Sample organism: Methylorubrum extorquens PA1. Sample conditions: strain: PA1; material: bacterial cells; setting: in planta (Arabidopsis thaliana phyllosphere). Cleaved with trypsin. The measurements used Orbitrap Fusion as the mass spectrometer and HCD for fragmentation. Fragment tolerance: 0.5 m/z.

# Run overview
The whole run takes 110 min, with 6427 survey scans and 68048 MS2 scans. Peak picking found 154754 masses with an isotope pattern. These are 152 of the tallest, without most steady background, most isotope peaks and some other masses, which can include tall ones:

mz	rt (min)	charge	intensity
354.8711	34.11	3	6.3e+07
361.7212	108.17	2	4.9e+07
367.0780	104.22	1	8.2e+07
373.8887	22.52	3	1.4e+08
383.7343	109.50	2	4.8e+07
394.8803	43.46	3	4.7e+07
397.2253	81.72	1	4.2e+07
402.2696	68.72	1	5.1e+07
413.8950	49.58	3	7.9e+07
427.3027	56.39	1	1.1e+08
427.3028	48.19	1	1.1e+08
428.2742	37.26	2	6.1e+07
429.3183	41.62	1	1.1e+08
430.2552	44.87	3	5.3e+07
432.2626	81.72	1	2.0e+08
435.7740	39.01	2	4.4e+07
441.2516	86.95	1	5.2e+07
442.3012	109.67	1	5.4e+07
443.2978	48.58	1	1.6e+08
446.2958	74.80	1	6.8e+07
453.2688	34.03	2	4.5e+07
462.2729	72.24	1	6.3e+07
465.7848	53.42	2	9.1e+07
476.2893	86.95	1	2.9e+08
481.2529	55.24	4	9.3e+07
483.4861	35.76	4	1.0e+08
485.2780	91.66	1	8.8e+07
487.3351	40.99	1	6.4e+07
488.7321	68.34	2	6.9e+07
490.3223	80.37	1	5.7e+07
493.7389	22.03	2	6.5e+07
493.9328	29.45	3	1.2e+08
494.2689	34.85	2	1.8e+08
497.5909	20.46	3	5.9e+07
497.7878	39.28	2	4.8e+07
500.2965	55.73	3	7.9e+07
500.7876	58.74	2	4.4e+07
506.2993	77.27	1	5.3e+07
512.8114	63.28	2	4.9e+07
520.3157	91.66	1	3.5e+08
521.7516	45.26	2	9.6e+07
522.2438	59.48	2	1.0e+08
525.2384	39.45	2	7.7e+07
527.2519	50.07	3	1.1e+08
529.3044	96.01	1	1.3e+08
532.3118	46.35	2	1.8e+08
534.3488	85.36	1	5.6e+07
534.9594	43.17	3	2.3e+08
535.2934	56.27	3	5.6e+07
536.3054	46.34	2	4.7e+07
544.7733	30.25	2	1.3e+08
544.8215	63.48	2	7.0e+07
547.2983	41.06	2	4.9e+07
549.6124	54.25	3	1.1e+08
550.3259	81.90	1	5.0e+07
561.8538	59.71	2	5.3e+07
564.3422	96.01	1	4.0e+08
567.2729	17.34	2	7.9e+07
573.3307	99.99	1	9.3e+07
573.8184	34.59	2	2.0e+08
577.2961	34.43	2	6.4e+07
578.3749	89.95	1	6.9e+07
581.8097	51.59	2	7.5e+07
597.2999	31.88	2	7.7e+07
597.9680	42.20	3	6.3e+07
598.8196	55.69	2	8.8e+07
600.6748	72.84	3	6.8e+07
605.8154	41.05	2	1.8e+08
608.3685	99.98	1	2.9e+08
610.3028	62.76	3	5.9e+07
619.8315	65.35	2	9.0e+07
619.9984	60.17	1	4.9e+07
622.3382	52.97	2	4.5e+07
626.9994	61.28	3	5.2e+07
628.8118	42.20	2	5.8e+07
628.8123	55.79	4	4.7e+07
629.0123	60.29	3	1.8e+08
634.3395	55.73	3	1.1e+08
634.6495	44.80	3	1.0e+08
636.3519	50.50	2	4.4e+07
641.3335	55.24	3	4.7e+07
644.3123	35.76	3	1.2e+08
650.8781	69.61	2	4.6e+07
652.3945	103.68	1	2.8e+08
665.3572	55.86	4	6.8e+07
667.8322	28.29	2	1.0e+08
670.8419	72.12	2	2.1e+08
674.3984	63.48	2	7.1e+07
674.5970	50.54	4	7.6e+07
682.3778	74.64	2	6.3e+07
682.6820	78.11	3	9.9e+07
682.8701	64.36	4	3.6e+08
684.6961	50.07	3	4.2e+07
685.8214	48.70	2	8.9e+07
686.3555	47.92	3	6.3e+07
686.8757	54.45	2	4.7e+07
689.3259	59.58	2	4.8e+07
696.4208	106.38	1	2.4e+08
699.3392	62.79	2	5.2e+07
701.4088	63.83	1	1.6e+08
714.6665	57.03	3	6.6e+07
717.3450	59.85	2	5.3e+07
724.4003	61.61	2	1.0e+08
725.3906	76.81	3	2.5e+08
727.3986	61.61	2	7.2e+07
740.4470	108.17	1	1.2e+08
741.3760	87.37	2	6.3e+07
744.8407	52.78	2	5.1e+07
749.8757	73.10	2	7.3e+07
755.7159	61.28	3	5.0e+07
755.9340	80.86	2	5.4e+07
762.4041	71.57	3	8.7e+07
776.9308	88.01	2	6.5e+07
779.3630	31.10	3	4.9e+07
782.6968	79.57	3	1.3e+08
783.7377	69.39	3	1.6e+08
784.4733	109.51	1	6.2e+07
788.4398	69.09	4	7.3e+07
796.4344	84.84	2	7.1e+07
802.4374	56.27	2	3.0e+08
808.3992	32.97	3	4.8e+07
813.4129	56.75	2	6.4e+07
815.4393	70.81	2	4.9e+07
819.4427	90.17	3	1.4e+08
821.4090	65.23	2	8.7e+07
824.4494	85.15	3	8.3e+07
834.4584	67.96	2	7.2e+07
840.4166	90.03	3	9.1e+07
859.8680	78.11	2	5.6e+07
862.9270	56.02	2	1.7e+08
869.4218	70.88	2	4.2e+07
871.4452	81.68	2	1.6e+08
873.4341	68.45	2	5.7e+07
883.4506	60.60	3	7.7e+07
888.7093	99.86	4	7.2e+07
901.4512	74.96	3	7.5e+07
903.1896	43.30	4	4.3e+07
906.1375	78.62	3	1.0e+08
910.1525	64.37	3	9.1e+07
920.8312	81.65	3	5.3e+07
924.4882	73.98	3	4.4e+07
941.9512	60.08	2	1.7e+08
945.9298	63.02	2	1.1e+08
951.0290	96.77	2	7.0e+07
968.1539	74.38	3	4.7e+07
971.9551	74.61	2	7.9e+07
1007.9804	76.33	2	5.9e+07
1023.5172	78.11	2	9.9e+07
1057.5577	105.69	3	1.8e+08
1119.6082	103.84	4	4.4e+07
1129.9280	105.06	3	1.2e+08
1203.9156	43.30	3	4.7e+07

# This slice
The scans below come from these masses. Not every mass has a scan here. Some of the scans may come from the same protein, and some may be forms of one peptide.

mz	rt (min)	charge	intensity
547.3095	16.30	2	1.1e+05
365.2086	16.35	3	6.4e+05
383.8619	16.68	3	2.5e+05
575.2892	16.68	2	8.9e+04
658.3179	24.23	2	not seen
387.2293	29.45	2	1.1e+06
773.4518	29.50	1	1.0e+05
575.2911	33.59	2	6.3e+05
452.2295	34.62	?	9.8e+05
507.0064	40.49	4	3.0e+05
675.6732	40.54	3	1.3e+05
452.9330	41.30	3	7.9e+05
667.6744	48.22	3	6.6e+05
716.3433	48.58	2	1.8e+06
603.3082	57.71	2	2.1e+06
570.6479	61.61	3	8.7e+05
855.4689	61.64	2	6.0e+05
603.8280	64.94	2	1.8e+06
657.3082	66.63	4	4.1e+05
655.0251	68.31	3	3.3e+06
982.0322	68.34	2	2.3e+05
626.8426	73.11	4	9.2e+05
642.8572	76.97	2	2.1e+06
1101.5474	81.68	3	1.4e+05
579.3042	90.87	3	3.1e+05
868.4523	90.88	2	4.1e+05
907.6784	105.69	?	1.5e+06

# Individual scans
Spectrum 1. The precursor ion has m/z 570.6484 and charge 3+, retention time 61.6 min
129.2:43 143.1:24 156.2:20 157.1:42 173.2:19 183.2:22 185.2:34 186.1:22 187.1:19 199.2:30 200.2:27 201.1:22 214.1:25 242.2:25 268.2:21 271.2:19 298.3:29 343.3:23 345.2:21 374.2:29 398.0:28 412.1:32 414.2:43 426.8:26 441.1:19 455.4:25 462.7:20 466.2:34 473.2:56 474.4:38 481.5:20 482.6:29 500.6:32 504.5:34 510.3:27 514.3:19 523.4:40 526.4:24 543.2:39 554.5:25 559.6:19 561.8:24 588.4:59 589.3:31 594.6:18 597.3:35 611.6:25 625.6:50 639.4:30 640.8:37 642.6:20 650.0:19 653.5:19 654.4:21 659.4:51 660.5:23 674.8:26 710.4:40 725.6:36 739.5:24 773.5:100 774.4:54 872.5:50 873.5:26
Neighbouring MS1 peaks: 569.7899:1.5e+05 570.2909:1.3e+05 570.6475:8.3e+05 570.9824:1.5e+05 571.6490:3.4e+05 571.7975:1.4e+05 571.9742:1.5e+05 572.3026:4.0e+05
Fragment annotation:
m/z 374.2: y3
m/z 588.4: y5
m/z 659.4: y6
m/z 773.5: y7
m/z 872.5: y8
m/z 185.2: b2
m/z 298.3: b3
m/z 639.4: b7
m/z 710.4: b8
m/z 526.4: b11 2+
m/z 561.8: b12 2+
m/z 157.1: y1-H2O or a2
m/z 660.5: y6 iso1
m/z 774.4: y7 iso1
m/z 873.5: y8 iso1
Candidate: AILQAAAAQVNADVQAR - firm, 99%

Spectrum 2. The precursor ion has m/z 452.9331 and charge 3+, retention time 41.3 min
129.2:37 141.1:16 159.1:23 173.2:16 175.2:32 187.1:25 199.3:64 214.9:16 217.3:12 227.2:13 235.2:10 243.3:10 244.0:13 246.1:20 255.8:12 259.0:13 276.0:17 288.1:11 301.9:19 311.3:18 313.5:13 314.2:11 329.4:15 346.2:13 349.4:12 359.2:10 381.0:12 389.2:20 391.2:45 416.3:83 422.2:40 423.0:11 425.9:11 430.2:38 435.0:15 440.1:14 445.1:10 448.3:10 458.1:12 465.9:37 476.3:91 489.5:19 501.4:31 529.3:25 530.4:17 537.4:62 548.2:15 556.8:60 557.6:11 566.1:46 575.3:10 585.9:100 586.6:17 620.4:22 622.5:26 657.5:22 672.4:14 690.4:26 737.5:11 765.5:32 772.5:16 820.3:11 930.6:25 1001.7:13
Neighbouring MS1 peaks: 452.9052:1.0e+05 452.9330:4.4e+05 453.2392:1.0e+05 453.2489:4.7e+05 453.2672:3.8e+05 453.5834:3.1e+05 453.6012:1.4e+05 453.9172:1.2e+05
Fragment annotation:
m/z 175.2: y1
m/z 246.1: y2
m/z 359.2: y3
m/z 416.3: y4
m/z 529.3: y5
m/z 657.5: y6
m/z 329.4: y6 2+
m/z 772.5: y7
m/z 422.2: y8 2+
m/z 930.6: y9
m/z 465.9: y9 2+
m/z 1001.7: y10
m/z 501.4: y10 2+
m/z 566.1: y11 2+
m/z 622.5: y12 2+
m/z 227.2: b2
m/z 556.8: b11 2+
m/z 199.3: a2
Candidate: IIEASADKLGIAR - firm, 99%

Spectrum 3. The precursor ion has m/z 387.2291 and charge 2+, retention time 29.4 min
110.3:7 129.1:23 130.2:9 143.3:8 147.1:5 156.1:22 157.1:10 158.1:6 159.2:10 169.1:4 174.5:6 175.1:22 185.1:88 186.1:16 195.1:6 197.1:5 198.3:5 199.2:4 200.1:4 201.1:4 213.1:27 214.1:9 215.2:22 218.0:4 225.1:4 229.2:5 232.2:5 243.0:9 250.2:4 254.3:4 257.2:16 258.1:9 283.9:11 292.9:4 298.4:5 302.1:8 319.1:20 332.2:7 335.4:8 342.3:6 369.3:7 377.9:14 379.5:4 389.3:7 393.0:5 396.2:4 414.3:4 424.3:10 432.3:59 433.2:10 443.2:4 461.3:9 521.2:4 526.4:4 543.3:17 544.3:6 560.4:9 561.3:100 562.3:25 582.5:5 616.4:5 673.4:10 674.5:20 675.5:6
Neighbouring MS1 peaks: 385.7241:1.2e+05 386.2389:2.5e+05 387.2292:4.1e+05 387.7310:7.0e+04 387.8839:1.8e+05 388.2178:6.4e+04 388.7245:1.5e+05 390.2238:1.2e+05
Fragment annotation:
m/z 175.1: y1
m/z 232.2: y2
m/z 319.1: y3
m/z 432.3: y4
m/z 561.3: y5
m/z 674.5: y6
m/z 213.1: b2
m/z 342.3: b3
m/z 215.2: y2-NH3
m/z 302.1: y3-NH3
m/z 414.3: y4-H2O
m/z 543.3: y5-H2O
m/z 195.1: b2-H2O
m/z 185.1: a2
m/z 433.2: y4 iso1
m/z 562.3: y5 iso1
m/z 675.5: y6 iso1
Candidate: VLELSGR - firm, 99%

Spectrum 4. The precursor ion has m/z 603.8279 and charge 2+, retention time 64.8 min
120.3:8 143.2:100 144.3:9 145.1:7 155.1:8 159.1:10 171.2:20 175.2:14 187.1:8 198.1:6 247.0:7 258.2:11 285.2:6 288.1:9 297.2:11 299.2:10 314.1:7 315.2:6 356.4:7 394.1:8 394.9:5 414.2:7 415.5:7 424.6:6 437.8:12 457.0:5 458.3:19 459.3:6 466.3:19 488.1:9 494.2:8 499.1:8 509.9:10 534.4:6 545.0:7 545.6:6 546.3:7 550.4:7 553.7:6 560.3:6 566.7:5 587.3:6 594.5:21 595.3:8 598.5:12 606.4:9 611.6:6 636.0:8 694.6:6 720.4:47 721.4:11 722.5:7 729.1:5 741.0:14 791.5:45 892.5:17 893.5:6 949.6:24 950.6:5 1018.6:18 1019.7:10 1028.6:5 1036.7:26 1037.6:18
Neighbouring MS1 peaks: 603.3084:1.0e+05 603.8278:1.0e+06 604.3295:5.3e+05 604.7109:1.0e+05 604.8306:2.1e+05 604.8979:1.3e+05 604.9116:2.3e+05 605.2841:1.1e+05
Fragment annotation:
m/z 175.2: y1
m/z 458.3: y4
m/z 720.4: y6
m/z 791.5: y7
m/z 892.5: y8
m/z 949.6: y9
m/z 1036.7: y10
m/z 171.2: b2
m/z 258.2: b3
m/z 315.2: b4
m/z 587.3: y5-H2O
m/z 437.8: y8-H2O 2+
m/z 466.3: y9-H2O 2+
m/z 1018.6: y10-H2O
m/z 509.9: y10-H2O 2+
m/z 297.2: b4-H2O
m/z 143.2: a2
m/z 120.3: imm F
m/z 721.4: y6 iso1
m/z 893.5: y8 iso1
m/z 950.6: y9 iso1
m/z 1019.7: y10-H2O iso1
m/z 1037.6: y10 iso1
Candidate: GISGTADFGILR - firm, 99%

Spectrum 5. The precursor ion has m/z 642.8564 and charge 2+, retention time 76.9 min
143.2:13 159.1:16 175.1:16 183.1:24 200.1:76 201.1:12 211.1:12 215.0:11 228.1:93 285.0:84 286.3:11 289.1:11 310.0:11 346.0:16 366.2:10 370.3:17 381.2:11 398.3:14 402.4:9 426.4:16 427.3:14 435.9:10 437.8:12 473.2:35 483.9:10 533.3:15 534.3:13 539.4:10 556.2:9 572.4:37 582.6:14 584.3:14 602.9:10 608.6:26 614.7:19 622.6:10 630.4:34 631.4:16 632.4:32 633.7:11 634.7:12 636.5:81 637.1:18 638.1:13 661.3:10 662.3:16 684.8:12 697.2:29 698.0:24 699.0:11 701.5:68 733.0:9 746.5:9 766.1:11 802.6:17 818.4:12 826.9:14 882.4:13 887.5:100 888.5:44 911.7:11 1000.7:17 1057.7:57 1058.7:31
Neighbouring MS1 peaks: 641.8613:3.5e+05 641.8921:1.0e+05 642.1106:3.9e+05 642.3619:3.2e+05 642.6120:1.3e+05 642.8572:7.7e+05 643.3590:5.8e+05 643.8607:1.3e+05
Fragment annotation:
m/z 175.1: y1
m/z 289.1: y2
m/z 402.4: y3
m/z 473.2: y4
m/z 572.4: y5
m/z 701.5: y6
m/z 887.5: y7
m/z 1000.7: y8
m/z 1057.7: y9
m/z 228.1: b2
m/z 285.0: b3
m/z 398.3: b4
m/z 584.3: b5
m/z 211.1: b2-NH3
m/z 381.2: b4-NH3
m/z 200.1: a2
m/z 370.3: a4
m/z 159.1: imm W
m/z 888.5: y7 iso1
m/z 1058.7: y9 iso1
Candidate: NLGLWEVAINR - firm, 99%

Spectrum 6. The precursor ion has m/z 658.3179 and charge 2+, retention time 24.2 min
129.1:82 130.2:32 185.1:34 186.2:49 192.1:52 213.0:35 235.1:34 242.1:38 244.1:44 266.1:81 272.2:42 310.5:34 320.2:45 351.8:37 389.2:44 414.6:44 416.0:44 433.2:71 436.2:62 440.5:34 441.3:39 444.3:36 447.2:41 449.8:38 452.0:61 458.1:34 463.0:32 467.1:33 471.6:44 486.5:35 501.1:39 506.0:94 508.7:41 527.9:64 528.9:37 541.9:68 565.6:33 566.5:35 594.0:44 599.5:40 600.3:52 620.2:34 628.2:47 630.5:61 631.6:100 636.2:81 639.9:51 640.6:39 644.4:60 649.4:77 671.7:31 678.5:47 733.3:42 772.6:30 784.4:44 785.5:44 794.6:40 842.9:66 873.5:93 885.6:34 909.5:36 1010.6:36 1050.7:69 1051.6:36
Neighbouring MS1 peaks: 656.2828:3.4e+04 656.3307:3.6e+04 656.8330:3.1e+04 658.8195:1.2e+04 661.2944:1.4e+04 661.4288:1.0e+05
Fragment annotation:
m/z 389.2: y3
m/z 644.4: y6
m/z 873.5: y8
m/z 1010.6: y9
m/z 506.0: y9 2+
m/z 235.1: b2
m/z 129.1: y1-H2O
m/z 649.4: p-H2O 2+
Candidate: SFAHNDPASLEK - good, 90%

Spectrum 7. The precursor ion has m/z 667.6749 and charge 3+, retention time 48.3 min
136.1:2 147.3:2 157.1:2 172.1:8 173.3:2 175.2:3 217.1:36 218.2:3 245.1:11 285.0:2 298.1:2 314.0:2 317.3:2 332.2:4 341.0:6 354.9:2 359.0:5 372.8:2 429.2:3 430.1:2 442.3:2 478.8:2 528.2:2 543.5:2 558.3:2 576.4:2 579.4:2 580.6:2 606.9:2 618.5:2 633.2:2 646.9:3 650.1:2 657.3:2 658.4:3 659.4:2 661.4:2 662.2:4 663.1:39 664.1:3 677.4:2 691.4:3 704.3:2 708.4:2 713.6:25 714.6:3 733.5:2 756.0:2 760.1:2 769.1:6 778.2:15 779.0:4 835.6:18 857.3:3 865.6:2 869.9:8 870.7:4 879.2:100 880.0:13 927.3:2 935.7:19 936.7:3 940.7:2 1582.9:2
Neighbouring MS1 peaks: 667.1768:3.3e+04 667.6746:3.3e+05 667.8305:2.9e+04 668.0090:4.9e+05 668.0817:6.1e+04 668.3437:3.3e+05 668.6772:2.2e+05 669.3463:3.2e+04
Fragment annotation:
m/z 175.2: y1
m/z 372.8: y6 2+
m/z 663.1: y12 2+
m/z 713.6: y13 2+
m/z 778.2: y14 2+
m/z 835.6: y15 2+
m/z 879.2: y16 2+
m/z 935.7: y17 2+
m/z 245.1: b2
m/z 332.2: b3
m/z 677.4: b6
m/z 172.1: y3-H2O 2+
m/z 769.1: y14-H2O 2+
m/z 869.9: y16-H2O 2+
m/z 429.2: b4-H2O
m/z 217.1: a2
Candidate: MLSDETPASLPDRQVSVR - firm, 99%

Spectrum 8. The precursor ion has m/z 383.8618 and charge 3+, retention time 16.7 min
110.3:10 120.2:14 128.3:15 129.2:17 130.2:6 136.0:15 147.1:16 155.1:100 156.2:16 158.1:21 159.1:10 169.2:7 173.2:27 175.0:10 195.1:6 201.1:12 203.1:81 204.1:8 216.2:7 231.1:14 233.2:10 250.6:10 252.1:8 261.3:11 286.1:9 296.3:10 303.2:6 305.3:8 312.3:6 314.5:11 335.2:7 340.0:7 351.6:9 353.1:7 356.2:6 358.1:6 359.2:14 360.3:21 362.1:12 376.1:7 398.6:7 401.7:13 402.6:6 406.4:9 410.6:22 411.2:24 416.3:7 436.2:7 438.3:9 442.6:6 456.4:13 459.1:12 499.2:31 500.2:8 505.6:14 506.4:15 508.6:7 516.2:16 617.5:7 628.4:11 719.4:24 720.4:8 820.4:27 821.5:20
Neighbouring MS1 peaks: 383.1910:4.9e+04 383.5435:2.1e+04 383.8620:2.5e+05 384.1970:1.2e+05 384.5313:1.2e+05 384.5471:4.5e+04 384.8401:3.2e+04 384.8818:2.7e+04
Fragment annotation:
m/z 147.1: y1
m/z 305.3: y3
m/z 362.1: y4
m/z 499.2: y5
m/z 250.6: y5 2+
m/z 719.4: y7
m/z 360.3: y7 2+
m/z 820.4: y8
m/z 410.6: y8 2+
m/z 231.1: b2
m/z 312.3: b3-H2O
m/z 203.1: a2
m/z 136.0: imm Y
m/z 500.2: y5 iso1
m/z 720.4: y7 iso1
Candidate: VMVTGYHGTGK - firm, 99%

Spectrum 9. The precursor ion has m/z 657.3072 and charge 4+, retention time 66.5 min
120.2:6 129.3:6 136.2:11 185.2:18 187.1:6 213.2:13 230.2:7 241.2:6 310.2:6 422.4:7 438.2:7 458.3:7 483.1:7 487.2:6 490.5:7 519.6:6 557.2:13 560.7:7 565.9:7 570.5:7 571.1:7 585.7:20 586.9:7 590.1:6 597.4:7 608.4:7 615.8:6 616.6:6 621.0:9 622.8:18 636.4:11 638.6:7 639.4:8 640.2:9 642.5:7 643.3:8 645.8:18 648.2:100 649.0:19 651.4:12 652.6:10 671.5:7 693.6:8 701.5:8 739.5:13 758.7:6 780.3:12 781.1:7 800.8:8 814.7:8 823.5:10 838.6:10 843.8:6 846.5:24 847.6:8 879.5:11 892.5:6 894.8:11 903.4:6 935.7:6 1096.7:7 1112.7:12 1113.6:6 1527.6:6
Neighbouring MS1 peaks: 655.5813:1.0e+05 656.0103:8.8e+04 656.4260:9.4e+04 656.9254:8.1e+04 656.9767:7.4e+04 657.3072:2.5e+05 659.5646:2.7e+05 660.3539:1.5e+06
Fragment annotation:
m/z 636.4: y6
m/z 230.2: b3
m/z 739.5: b15 2+
m/z 846.5: b17 2+
m/z 487.2: y5-H2O
m/z 648.2: b7-H2O
m/z 780.3: b16-H2O 2+ or b16-NH3 2+
m/z 823.5: y23 3+ or y16-H2O 2+
m/z 649.0: b7-H2O iso1
Candidate: TGAGLHEHC[Carbamidomethyl]GVDAGDVDIWMGTLSK - good, 90%

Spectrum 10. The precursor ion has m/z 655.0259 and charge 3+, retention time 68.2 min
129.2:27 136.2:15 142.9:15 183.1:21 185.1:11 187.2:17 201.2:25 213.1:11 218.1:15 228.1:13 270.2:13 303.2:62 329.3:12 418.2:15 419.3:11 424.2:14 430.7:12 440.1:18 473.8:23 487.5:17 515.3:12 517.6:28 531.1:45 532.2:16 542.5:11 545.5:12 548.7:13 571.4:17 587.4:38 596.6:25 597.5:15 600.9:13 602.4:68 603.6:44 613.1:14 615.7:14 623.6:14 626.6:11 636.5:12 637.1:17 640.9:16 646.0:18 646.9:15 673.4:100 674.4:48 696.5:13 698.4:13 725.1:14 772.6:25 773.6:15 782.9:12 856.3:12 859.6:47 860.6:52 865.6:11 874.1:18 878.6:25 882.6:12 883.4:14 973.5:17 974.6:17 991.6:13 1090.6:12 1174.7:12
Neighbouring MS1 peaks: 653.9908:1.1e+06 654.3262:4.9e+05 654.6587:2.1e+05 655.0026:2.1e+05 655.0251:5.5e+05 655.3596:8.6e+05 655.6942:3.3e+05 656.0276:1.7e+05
Fragment annotation:
m/z 303.2: y3
m/z 418.2: y4
m/z 531.1: y5
m/z 602.4: y6
m/z 673.4: y7
m/z 772.6: y8
m/z 636.5: y13 2+
m/z 228.1: b2
m/z 183.1: b3 2+
m/z 878.6: b8
m/z 440.1: b8 2+
m/z 991.6: b9
m/z 596.6: b11 2+
m/z 646.0: b12 2+
m/z 859.6: y9 or b17 2+
m/z 532.2: y5 iso1
m/z 674.4: y7 iso1
Candidate: LNHPETVSLISVAALDGAR - firm, 99%

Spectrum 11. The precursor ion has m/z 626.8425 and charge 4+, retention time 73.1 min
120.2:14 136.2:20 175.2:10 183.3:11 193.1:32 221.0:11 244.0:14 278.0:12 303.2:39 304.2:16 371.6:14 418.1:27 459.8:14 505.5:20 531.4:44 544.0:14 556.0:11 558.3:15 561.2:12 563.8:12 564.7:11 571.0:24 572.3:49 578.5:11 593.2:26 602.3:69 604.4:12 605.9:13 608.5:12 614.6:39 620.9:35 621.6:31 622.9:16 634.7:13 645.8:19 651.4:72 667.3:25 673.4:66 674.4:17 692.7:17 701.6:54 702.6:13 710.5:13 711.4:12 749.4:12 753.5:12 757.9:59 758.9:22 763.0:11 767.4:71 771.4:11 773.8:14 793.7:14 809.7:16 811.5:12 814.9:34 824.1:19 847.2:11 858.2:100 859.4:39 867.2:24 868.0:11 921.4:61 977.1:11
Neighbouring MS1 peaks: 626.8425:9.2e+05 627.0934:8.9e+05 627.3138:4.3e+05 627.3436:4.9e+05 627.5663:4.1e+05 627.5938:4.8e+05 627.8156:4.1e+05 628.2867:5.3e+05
Against scan 10, the neutral mass is about 541.29 Da heavier. Shared peaks include scan 10's y3, y4, y5, y6 and y7. Shifted by that mass, divided by the ion's charge: scan 10's b8 2+ to 710.5 (b13 2+ here), b11 2+ to 867.2 (b16 2+ here).
Fragment annotation:
m/z 175.2: y1
m/z 303.2: y3
m/z 418.1: y4
m/z 531.4: y5
m/z 602.3: y6
m/z 673.4: y7
m/z 244.0: b2
m/z 667.3: b12 2+
m/z 710.5: b13 2+
m/z 767.4: b14 2+
m/z 867.2: b16 2+
m/z 701.6: b13-H2O 2+
m/z 757.9: b14-H2O 2+
m/z 858.2: b16-H2O 2+
m/z 674.4: y7 iso1
Candidate: DQGLKLNHPETVSLISVAALDGAR - firm, 99%

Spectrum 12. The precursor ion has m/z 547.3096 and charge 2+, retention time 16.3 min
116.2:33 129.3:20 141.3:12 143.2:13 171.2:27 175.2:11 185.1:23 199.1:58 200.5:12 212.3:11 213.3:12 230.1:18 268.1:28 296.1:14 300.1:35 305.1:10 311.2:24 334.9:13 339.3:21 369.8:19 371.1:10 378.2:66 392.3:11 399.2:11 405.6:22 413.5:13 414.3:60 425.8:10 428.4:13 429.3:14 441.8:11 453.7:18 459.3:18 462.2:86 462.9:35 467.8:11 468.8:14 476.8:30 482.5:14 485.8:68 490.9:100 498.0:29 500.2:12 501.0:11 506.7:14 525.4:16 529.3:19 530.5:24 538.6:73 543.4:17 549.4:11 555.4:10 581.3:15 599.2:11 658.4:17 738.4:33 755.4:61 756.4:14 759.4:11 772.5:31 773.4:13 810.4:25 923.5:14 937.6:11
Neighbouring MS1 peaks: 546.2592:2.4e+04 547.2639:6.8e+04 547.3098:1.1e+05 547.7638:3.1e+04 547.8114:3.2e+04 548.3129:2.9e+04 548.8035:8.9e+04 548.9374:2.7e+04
Fragment annotation:
m/z 175.2: y1
m/z 428.4: y3
m/z 529.3: y4
m/z 658.4: y5
m/z 755.4: y6
m/z 378.2: y6 2+
m/z 923.5: y8
m/z 462.2: y8 2+
m/z 490.9: y9 2+
m/z 171.2: b2
m/z 268.1: b3
m/z 339.3: b4
m/z 143.2: a2
m/z 538.6: p-H2O 2+
m/z 756.4: y6 iso1
Candidate: LGPAPETRPR - firm, 99%

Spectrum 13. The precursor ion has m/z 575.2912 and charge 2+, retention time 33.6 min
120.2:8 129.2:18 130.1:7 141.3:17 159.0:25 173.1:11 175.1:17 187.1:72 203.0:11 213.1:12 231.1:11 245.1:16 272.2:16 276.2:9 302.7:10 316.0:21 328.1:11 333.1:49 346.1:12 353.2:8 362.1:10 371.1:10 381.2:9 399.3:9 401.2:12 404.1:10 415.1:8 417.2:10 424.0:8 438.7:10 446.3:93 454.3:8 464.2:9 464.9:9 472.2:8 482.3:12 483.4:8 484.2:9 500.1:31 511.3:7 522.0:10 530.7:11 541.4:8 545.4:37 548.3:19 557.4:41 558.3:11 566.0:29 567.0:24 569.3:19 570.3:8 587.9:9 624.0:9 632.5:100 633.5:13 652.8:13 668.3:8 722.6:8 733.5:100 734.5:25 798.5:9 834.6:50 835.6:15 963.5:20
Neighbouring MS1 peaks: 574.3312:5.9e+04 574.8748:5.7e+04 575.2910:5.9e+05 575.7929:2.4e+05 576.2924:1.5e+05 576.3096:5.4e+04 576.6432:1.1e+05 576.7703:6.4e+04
Fragment annotation:
m/z 175.1: y1
m/z 276.2: y2
m/z 333.1: y3
m/z 446.3: y4
m/z 545.4: y5
m/z 632.5: y6
m/z 733.5: y7
m/z 834.6: y8
m/z 963.5: y9
m/z 482.3: y9 2+
m/z 187.1: b2
m/z 316.0: b3
m/z 417.2: b4
m/z 500.1: b5-H2O
m/z 159.0: a2
m/z 633.5: y6 iso1
m/z 734.5: y7 iso1
m/z 835.6: y8 iso1
Candidate: ADETTSVLGTR - firm, 99%

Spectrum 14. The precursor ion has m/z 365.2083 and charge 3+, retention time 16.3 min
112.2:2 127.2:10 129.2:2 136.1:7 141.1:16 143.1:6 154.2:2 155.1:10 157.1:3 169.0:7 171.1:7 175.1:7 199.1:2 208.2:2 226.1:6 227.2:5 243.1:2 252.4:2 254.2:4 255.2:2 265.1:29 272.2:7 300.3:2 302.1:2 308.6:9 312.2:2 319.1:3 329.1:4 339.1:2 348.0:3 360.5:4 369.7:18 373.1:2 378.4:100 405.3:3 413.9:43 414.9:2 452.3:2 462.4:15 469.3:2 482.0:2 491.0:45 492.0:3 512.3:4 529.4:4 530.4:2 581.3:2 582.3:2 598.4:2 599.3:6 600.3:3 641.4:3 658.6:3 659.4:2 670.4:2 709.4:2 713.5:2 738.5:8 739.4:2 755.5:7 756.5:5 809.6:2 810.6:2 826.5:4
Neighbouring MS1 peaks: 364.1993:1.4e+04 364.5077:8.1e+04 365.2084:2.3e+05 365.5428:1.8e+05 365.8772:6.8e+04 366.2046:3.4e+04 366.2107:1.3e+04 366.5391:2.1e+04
The same neutral mass as scan 12, at another charge and at about the same time. The peaks in common include that scan's b2, b4, y1, y4, y6, y6 2+, y8 2+ and y9 2+.
Fragment annotation:
m/z 175.1: y1
m/z 272.2: y2
m/z 529.4: y4
m/z 265.1: y4 2+
m/z 755.5: y6
m/z 378.4: y6 2+
m/z 826.5: y7
m/z 413.9: y7 2+
m/z 462.4: y8 2+
m/z 308.6: y8 3+
m/z 491.0: y9 2+
m/z 171.1: b2
m/z 339.1: b4
m/z 157.1: y1-H2O
m/z 254.2: y2-H2O
m/z 143.1: a2
m/z 369.7: y6-NH3 2+ or y6-H2O 2+
m/z 530.4: y4 iso1
Candidate: LGPAPETRPR - firm, 99%

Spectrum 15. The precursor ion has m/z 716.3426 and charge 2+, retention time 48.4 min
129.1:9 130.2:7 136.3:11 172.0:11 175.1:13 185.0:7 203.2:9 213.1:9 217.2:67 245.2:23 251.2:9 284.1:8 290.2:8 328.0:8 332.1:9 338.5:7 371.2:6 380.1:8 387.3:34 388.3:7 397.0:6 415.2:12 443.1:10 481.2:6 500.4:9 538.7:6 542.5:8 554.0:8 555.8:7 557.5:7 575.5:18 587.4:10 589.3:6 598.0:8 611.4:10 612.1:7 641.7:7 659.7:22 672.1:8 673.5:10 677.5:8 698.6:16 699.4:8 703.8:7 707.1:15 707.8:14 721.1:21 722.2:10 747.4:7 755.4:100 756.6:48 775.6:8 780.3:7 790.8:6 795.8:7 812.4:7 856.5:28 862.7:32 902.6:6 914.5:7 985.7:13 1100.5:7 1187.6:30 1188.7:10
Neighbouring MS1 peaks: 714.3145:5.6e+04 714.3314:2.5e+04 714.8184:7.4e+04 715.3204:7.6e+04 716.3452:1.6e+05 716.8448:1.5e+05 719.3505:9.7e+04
Against scan 7, the neutral mass is about 569.33 Da lighter. Recurring here: scan 7's b2, b3, b6 and y1.
Fragment annotation:
m/z 175.1: y1
m/z 290.2: y2
m/z 387.3: y3
m/z 500.4: y4
m/z 587.4: y5
m/z 755.4: y7
m/z 856.5: y8
m/z 985.7: y9
m/z 1100.5: y10
m/z 1187.6: y11
m/z 245.2: b2
m/z 332.1: b3
m/z 677.5: b6
m/z 914.5: b9-H2O
m/z 217.2: a2
m/z 388.3: y3 iso1
m/z 756.6: y7 iso1
m/z 1188.7: y11 iso1
Candidate: MLSDETPASLPDR - firm, 99%

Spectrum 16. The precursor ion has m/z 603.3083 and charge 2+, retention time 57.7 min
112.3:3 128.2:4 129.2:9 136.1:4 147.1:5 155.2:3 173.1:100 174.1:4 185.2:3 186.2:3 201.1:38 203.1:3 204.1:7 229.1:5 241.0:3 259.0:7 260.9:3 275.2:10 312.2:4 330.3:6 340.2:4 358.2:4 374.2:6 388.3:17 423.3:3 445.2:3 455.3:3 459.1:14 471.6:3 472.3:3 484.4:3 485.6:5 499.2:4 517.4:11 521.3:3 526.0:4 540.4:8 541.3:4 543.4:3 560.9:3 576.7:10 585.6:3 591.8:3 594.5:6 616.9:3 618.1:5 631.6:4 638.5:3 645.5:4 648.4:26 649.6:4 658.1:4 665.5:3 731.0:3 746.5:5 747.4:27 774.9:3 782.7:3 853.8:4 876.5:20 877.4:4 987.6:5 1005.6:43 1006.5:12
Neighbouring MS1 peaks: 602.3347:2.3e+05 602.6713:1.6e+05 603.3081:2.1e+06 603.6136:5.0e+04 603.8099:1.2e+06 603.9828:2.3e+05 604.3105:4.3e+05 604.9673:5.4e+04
Fragment annotation:
m/z 147.1: y1
m/z 204.1: y2
m/z 275.2: y3
m/z 388.3: y4
m/z 517.4: y5
m/z 648.4: y6
m/z 747.4: y7
m/z 374.2: y7 2+
m/z 876.5: y8
m/z 1005.6: y9
m/z 201.1: b2
m/z 330.3: b3
m/z 459.1: b4
m/z 129.2: y1-H2O
m/z 186.2: y2-H2O
m/z 499.2: y5-H2O
m/z 312.2: b3-H2O
m/z 540.4: b5-H2O
m/z 173.1: a2
m/z 541.3: b5-H2O iso1
m/z 877.4: y8 iso1
m/z 1006.5: y9 iso1
Candidate: TVEEVMELAGK - firm, 99%

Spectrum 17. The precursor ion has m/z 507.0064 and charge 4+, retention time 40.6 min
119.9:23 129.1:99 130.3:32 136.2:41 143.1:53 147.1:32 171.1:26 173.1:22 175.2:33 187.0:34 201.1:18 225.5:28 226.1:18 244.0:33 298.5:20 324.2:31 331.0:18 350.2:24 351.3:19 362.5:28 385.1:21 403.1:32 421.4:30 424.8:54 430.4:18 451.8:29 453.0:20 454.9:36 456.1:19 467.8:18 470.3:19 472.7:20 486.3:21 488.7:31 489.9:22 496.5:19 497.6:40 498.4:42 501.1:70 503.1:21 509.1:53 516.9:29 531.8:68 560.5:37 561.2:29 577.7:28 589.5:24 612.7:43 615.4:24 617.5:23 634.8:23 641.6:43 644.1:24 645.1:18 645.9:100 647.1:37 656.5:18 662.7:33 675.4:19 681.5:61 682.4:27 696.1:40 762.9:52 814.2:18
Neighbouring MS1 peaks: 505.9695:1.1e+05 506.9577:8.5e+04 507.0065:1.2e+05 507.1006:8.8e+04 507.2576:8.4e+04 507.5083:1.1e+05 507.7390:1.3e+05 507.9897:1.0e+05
Fragment annotation:
m/z 175.2: y1
m/z 531.8: y9 2+
m/z 645.9: y11 2+
m/z 681.5: y12 2+
m/z 454.9: y12 3+
m/z 762.9: y13 2+
m/z 509.1: y13 3+
m/z 501.1: b5
m/z 561.2: b11 2+
m/z 385.1: b4-NH3
m/z 516.9: b10-H2O 2+
m/z 136.2: imm Y
Candidate: ASNEVYADLSAKNPDFKR - firm, 99%

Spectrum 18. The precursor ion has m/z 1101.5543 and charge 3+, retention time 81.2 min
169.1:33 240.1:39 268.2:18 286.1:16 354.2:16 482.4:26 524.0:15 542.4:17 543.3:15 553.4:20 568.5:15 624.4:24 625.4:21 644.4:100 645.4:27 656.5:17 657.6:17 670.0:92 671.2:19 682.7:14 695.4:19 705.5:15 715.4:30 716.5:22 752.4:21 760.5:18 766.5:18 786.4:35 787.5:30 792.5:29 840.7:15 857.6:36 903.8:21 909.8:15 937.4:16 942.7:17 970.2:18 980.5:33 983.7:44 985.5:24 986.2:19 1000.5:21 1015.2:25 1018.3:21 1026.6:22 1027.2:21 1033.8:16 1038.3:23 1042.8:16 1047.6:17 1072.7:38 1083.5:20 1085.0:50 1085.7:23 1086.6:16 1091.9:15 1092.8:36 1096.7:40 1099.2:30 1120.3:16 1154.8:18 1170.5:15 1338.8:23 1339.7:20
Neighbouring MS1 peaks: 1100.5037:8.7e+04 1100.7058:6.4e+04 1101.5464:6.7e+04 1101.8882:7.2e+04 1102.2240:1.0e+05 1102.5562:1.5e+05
Fragment annotation: no assignments
Candidate: none found

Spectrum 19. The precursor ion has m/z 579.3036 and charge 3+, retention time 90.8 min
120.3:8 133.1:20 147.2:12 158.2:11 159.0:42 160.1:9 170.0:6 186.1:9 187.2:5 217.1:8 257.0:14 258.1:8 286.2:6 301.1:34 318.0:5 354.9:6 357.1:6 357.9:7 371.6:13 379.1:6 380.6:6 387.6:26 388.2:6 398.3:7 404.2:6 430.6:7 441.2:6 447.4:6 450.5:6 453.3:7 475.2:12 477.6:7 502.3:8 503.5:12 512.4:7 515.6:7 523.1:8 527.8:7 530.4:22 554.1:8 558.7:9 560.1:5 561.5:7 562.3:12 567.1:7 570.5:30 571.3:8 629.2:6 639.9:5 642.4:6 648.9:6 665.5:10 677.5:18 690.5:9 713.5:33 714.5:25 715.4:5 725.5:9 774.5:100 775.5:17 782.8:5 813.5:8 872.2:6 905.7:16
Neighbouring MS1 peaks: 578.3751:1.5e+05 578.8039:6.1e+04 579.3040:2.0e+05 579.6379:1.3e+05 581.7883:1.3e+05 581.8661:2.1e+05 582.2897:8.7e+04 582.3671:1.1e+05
Fragment annotation:
m/z 530.4: y5
m/z 677.5: y6
m/z 774.5: y7
m/z 453.3: y8 2+
m/z 186.1: b2
m/z 404.2: b4
m/z 475.2: b5
m/z 512.4: y5-H2O
m/z 570.5: b6-H2O
m/z 642.4: b7-NH3
m/z 813.5: b9-H2O
m/z 158.2: a2 or y1-NH3
m/z 775.5: y7 iso1
Candidate: NAAFALATAMPFGLNAR - firm, 99%

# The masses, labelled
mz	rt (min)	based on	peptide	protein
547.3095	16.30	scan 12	LGPAPETRPR	DegQ family serine endoprotease (A0A1P8QUM7)
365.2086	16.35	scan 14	LGPAPETRPR	DegQ family serine endoprotease (A0A1P8QUM7)
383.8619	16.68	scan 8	VMVTGYHGTGK	cobS
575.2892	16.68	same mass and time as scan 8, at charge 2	VMVTGYHGTGK	cobS
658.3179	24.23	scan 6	SFAHNDPASLEK	rkpG
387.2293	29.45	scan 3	VLELSGR	cobS
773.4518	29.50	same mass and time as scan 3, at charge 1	VLELSGR	cobS
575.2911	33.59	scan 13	ADETTSVLGTR	fabH
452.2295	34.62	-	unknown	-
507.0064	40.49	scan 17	ASNEVYADLSAKNPDFKR	TRAP transporter substrate-binding protein (A0AAX3W8Q1)
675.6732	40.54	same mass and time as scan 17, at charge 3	ASNEVYADLSAKNPDFKR	TRAP transporter substrate-binding protein (A0AAX3W8Q1)
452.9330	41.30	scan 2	IIEASADKLGIAR	fabH
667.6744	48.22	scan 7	MLSDETPASLPDRQVSVR	cobS
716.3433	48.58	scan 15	MLSDETPASLPDR	cobS
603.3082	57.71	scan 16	TVEEVMELAGK	Urease subunit gamma (A0AAX3WIN9)
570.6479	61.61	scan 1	AILQAAAAQVNADVQAR	TRAP transporter substrate-binding protein (A0AAX3W8Q1)
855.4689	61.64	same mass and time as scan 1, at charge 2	AILQAAAAQVNADVQAR	TRAP transporter substrate-binding protein (A0AAX3W8Q1)
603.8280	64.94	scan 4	GISGTADFGILR	DegQ family serine endoprotease (A0A1P8QUM7)
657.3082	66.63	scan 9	TGAGLHEHC[Carbamidomethyl]GVDAGDVDIWMGTLSK	rkpG
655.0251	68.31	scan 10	LNHPETVSLISVAALDGAR	Urease subunit gamma (A0AAX3WIN9)
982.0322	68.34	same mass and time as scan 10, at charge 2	LNHPETVSLISVAALDGAR	Urease subunit gamma (A0AAX3WIN9)
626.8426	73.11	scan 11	DQGLKLNHPETVSLISVAALDGAR	Urease subunit gamma (A0AAX3WIN9)
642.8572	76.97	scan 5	NLGLWEVAINR	DegQ family serine endoprotease (A0A1P8QUM7)
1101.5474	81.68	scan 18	unknown	-
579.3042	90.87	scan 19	NAAFALATAMPFGLNAR	TRAP transporter substrate-binding protein (A0AAX3W8Q1)
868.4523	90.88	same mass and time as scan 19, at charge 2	NAAFALATAMPFGLNAR	TRAP transporter substrate-binding protein (A0AAX3W8Q1)
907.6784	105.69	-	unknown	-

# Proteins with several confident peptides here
- Scans 1, 17 and 19: 3 peptides of TRAP transporter substrate-binding protein (KEC54_14330, A0AAX3W8Q1, Methylorubrum extorquens). These scans cover residues 115-131, 273-289 and 322-339 of its 373 residues.
- Scans 2 and 13: 2 peptides of Beta-ketoacyl-[acyl-carrier-protein] synthase III (fabH, A0A1S1P7V4, Methylorubrum extorquens). These scans cover residues 51-61 and 259-271 of its 326 residues.
- Scans 3, 7, 8 and 15: 4 peptides of Cobaltochelatase subunit CobS (cobS, A0A1S1NV46, Methylorubrum extorquens). These scans cover residues 1-18, 66-76 and 156-162 of its 327 residues.
- Scans 4, 5, 12 and 14: 3 peptides of DegQ family serine endoprotease (KEC54_12565, A0A1P8QUM7, Methylorubrum extorquens). These scans cover residues 357-368, 379-388 and 467-477 of its 488 residues.
- Scans 6 and 9: 2 peptides of 8-amino-7-oxononanoate synthase (rkpG, A0A1S1P5A9, Methylorubrum extorquens). These scans cover residues 199-210 and 267-291 of its 457 residues.
- Scans 10, 11 and 16: 3 peptides of Urease subunit gamma (KEC54_07345, A0AAX3WIN9, Methylorubrum extorquens). These scans cover residues 25-48 and 52-62 of its 100 residues.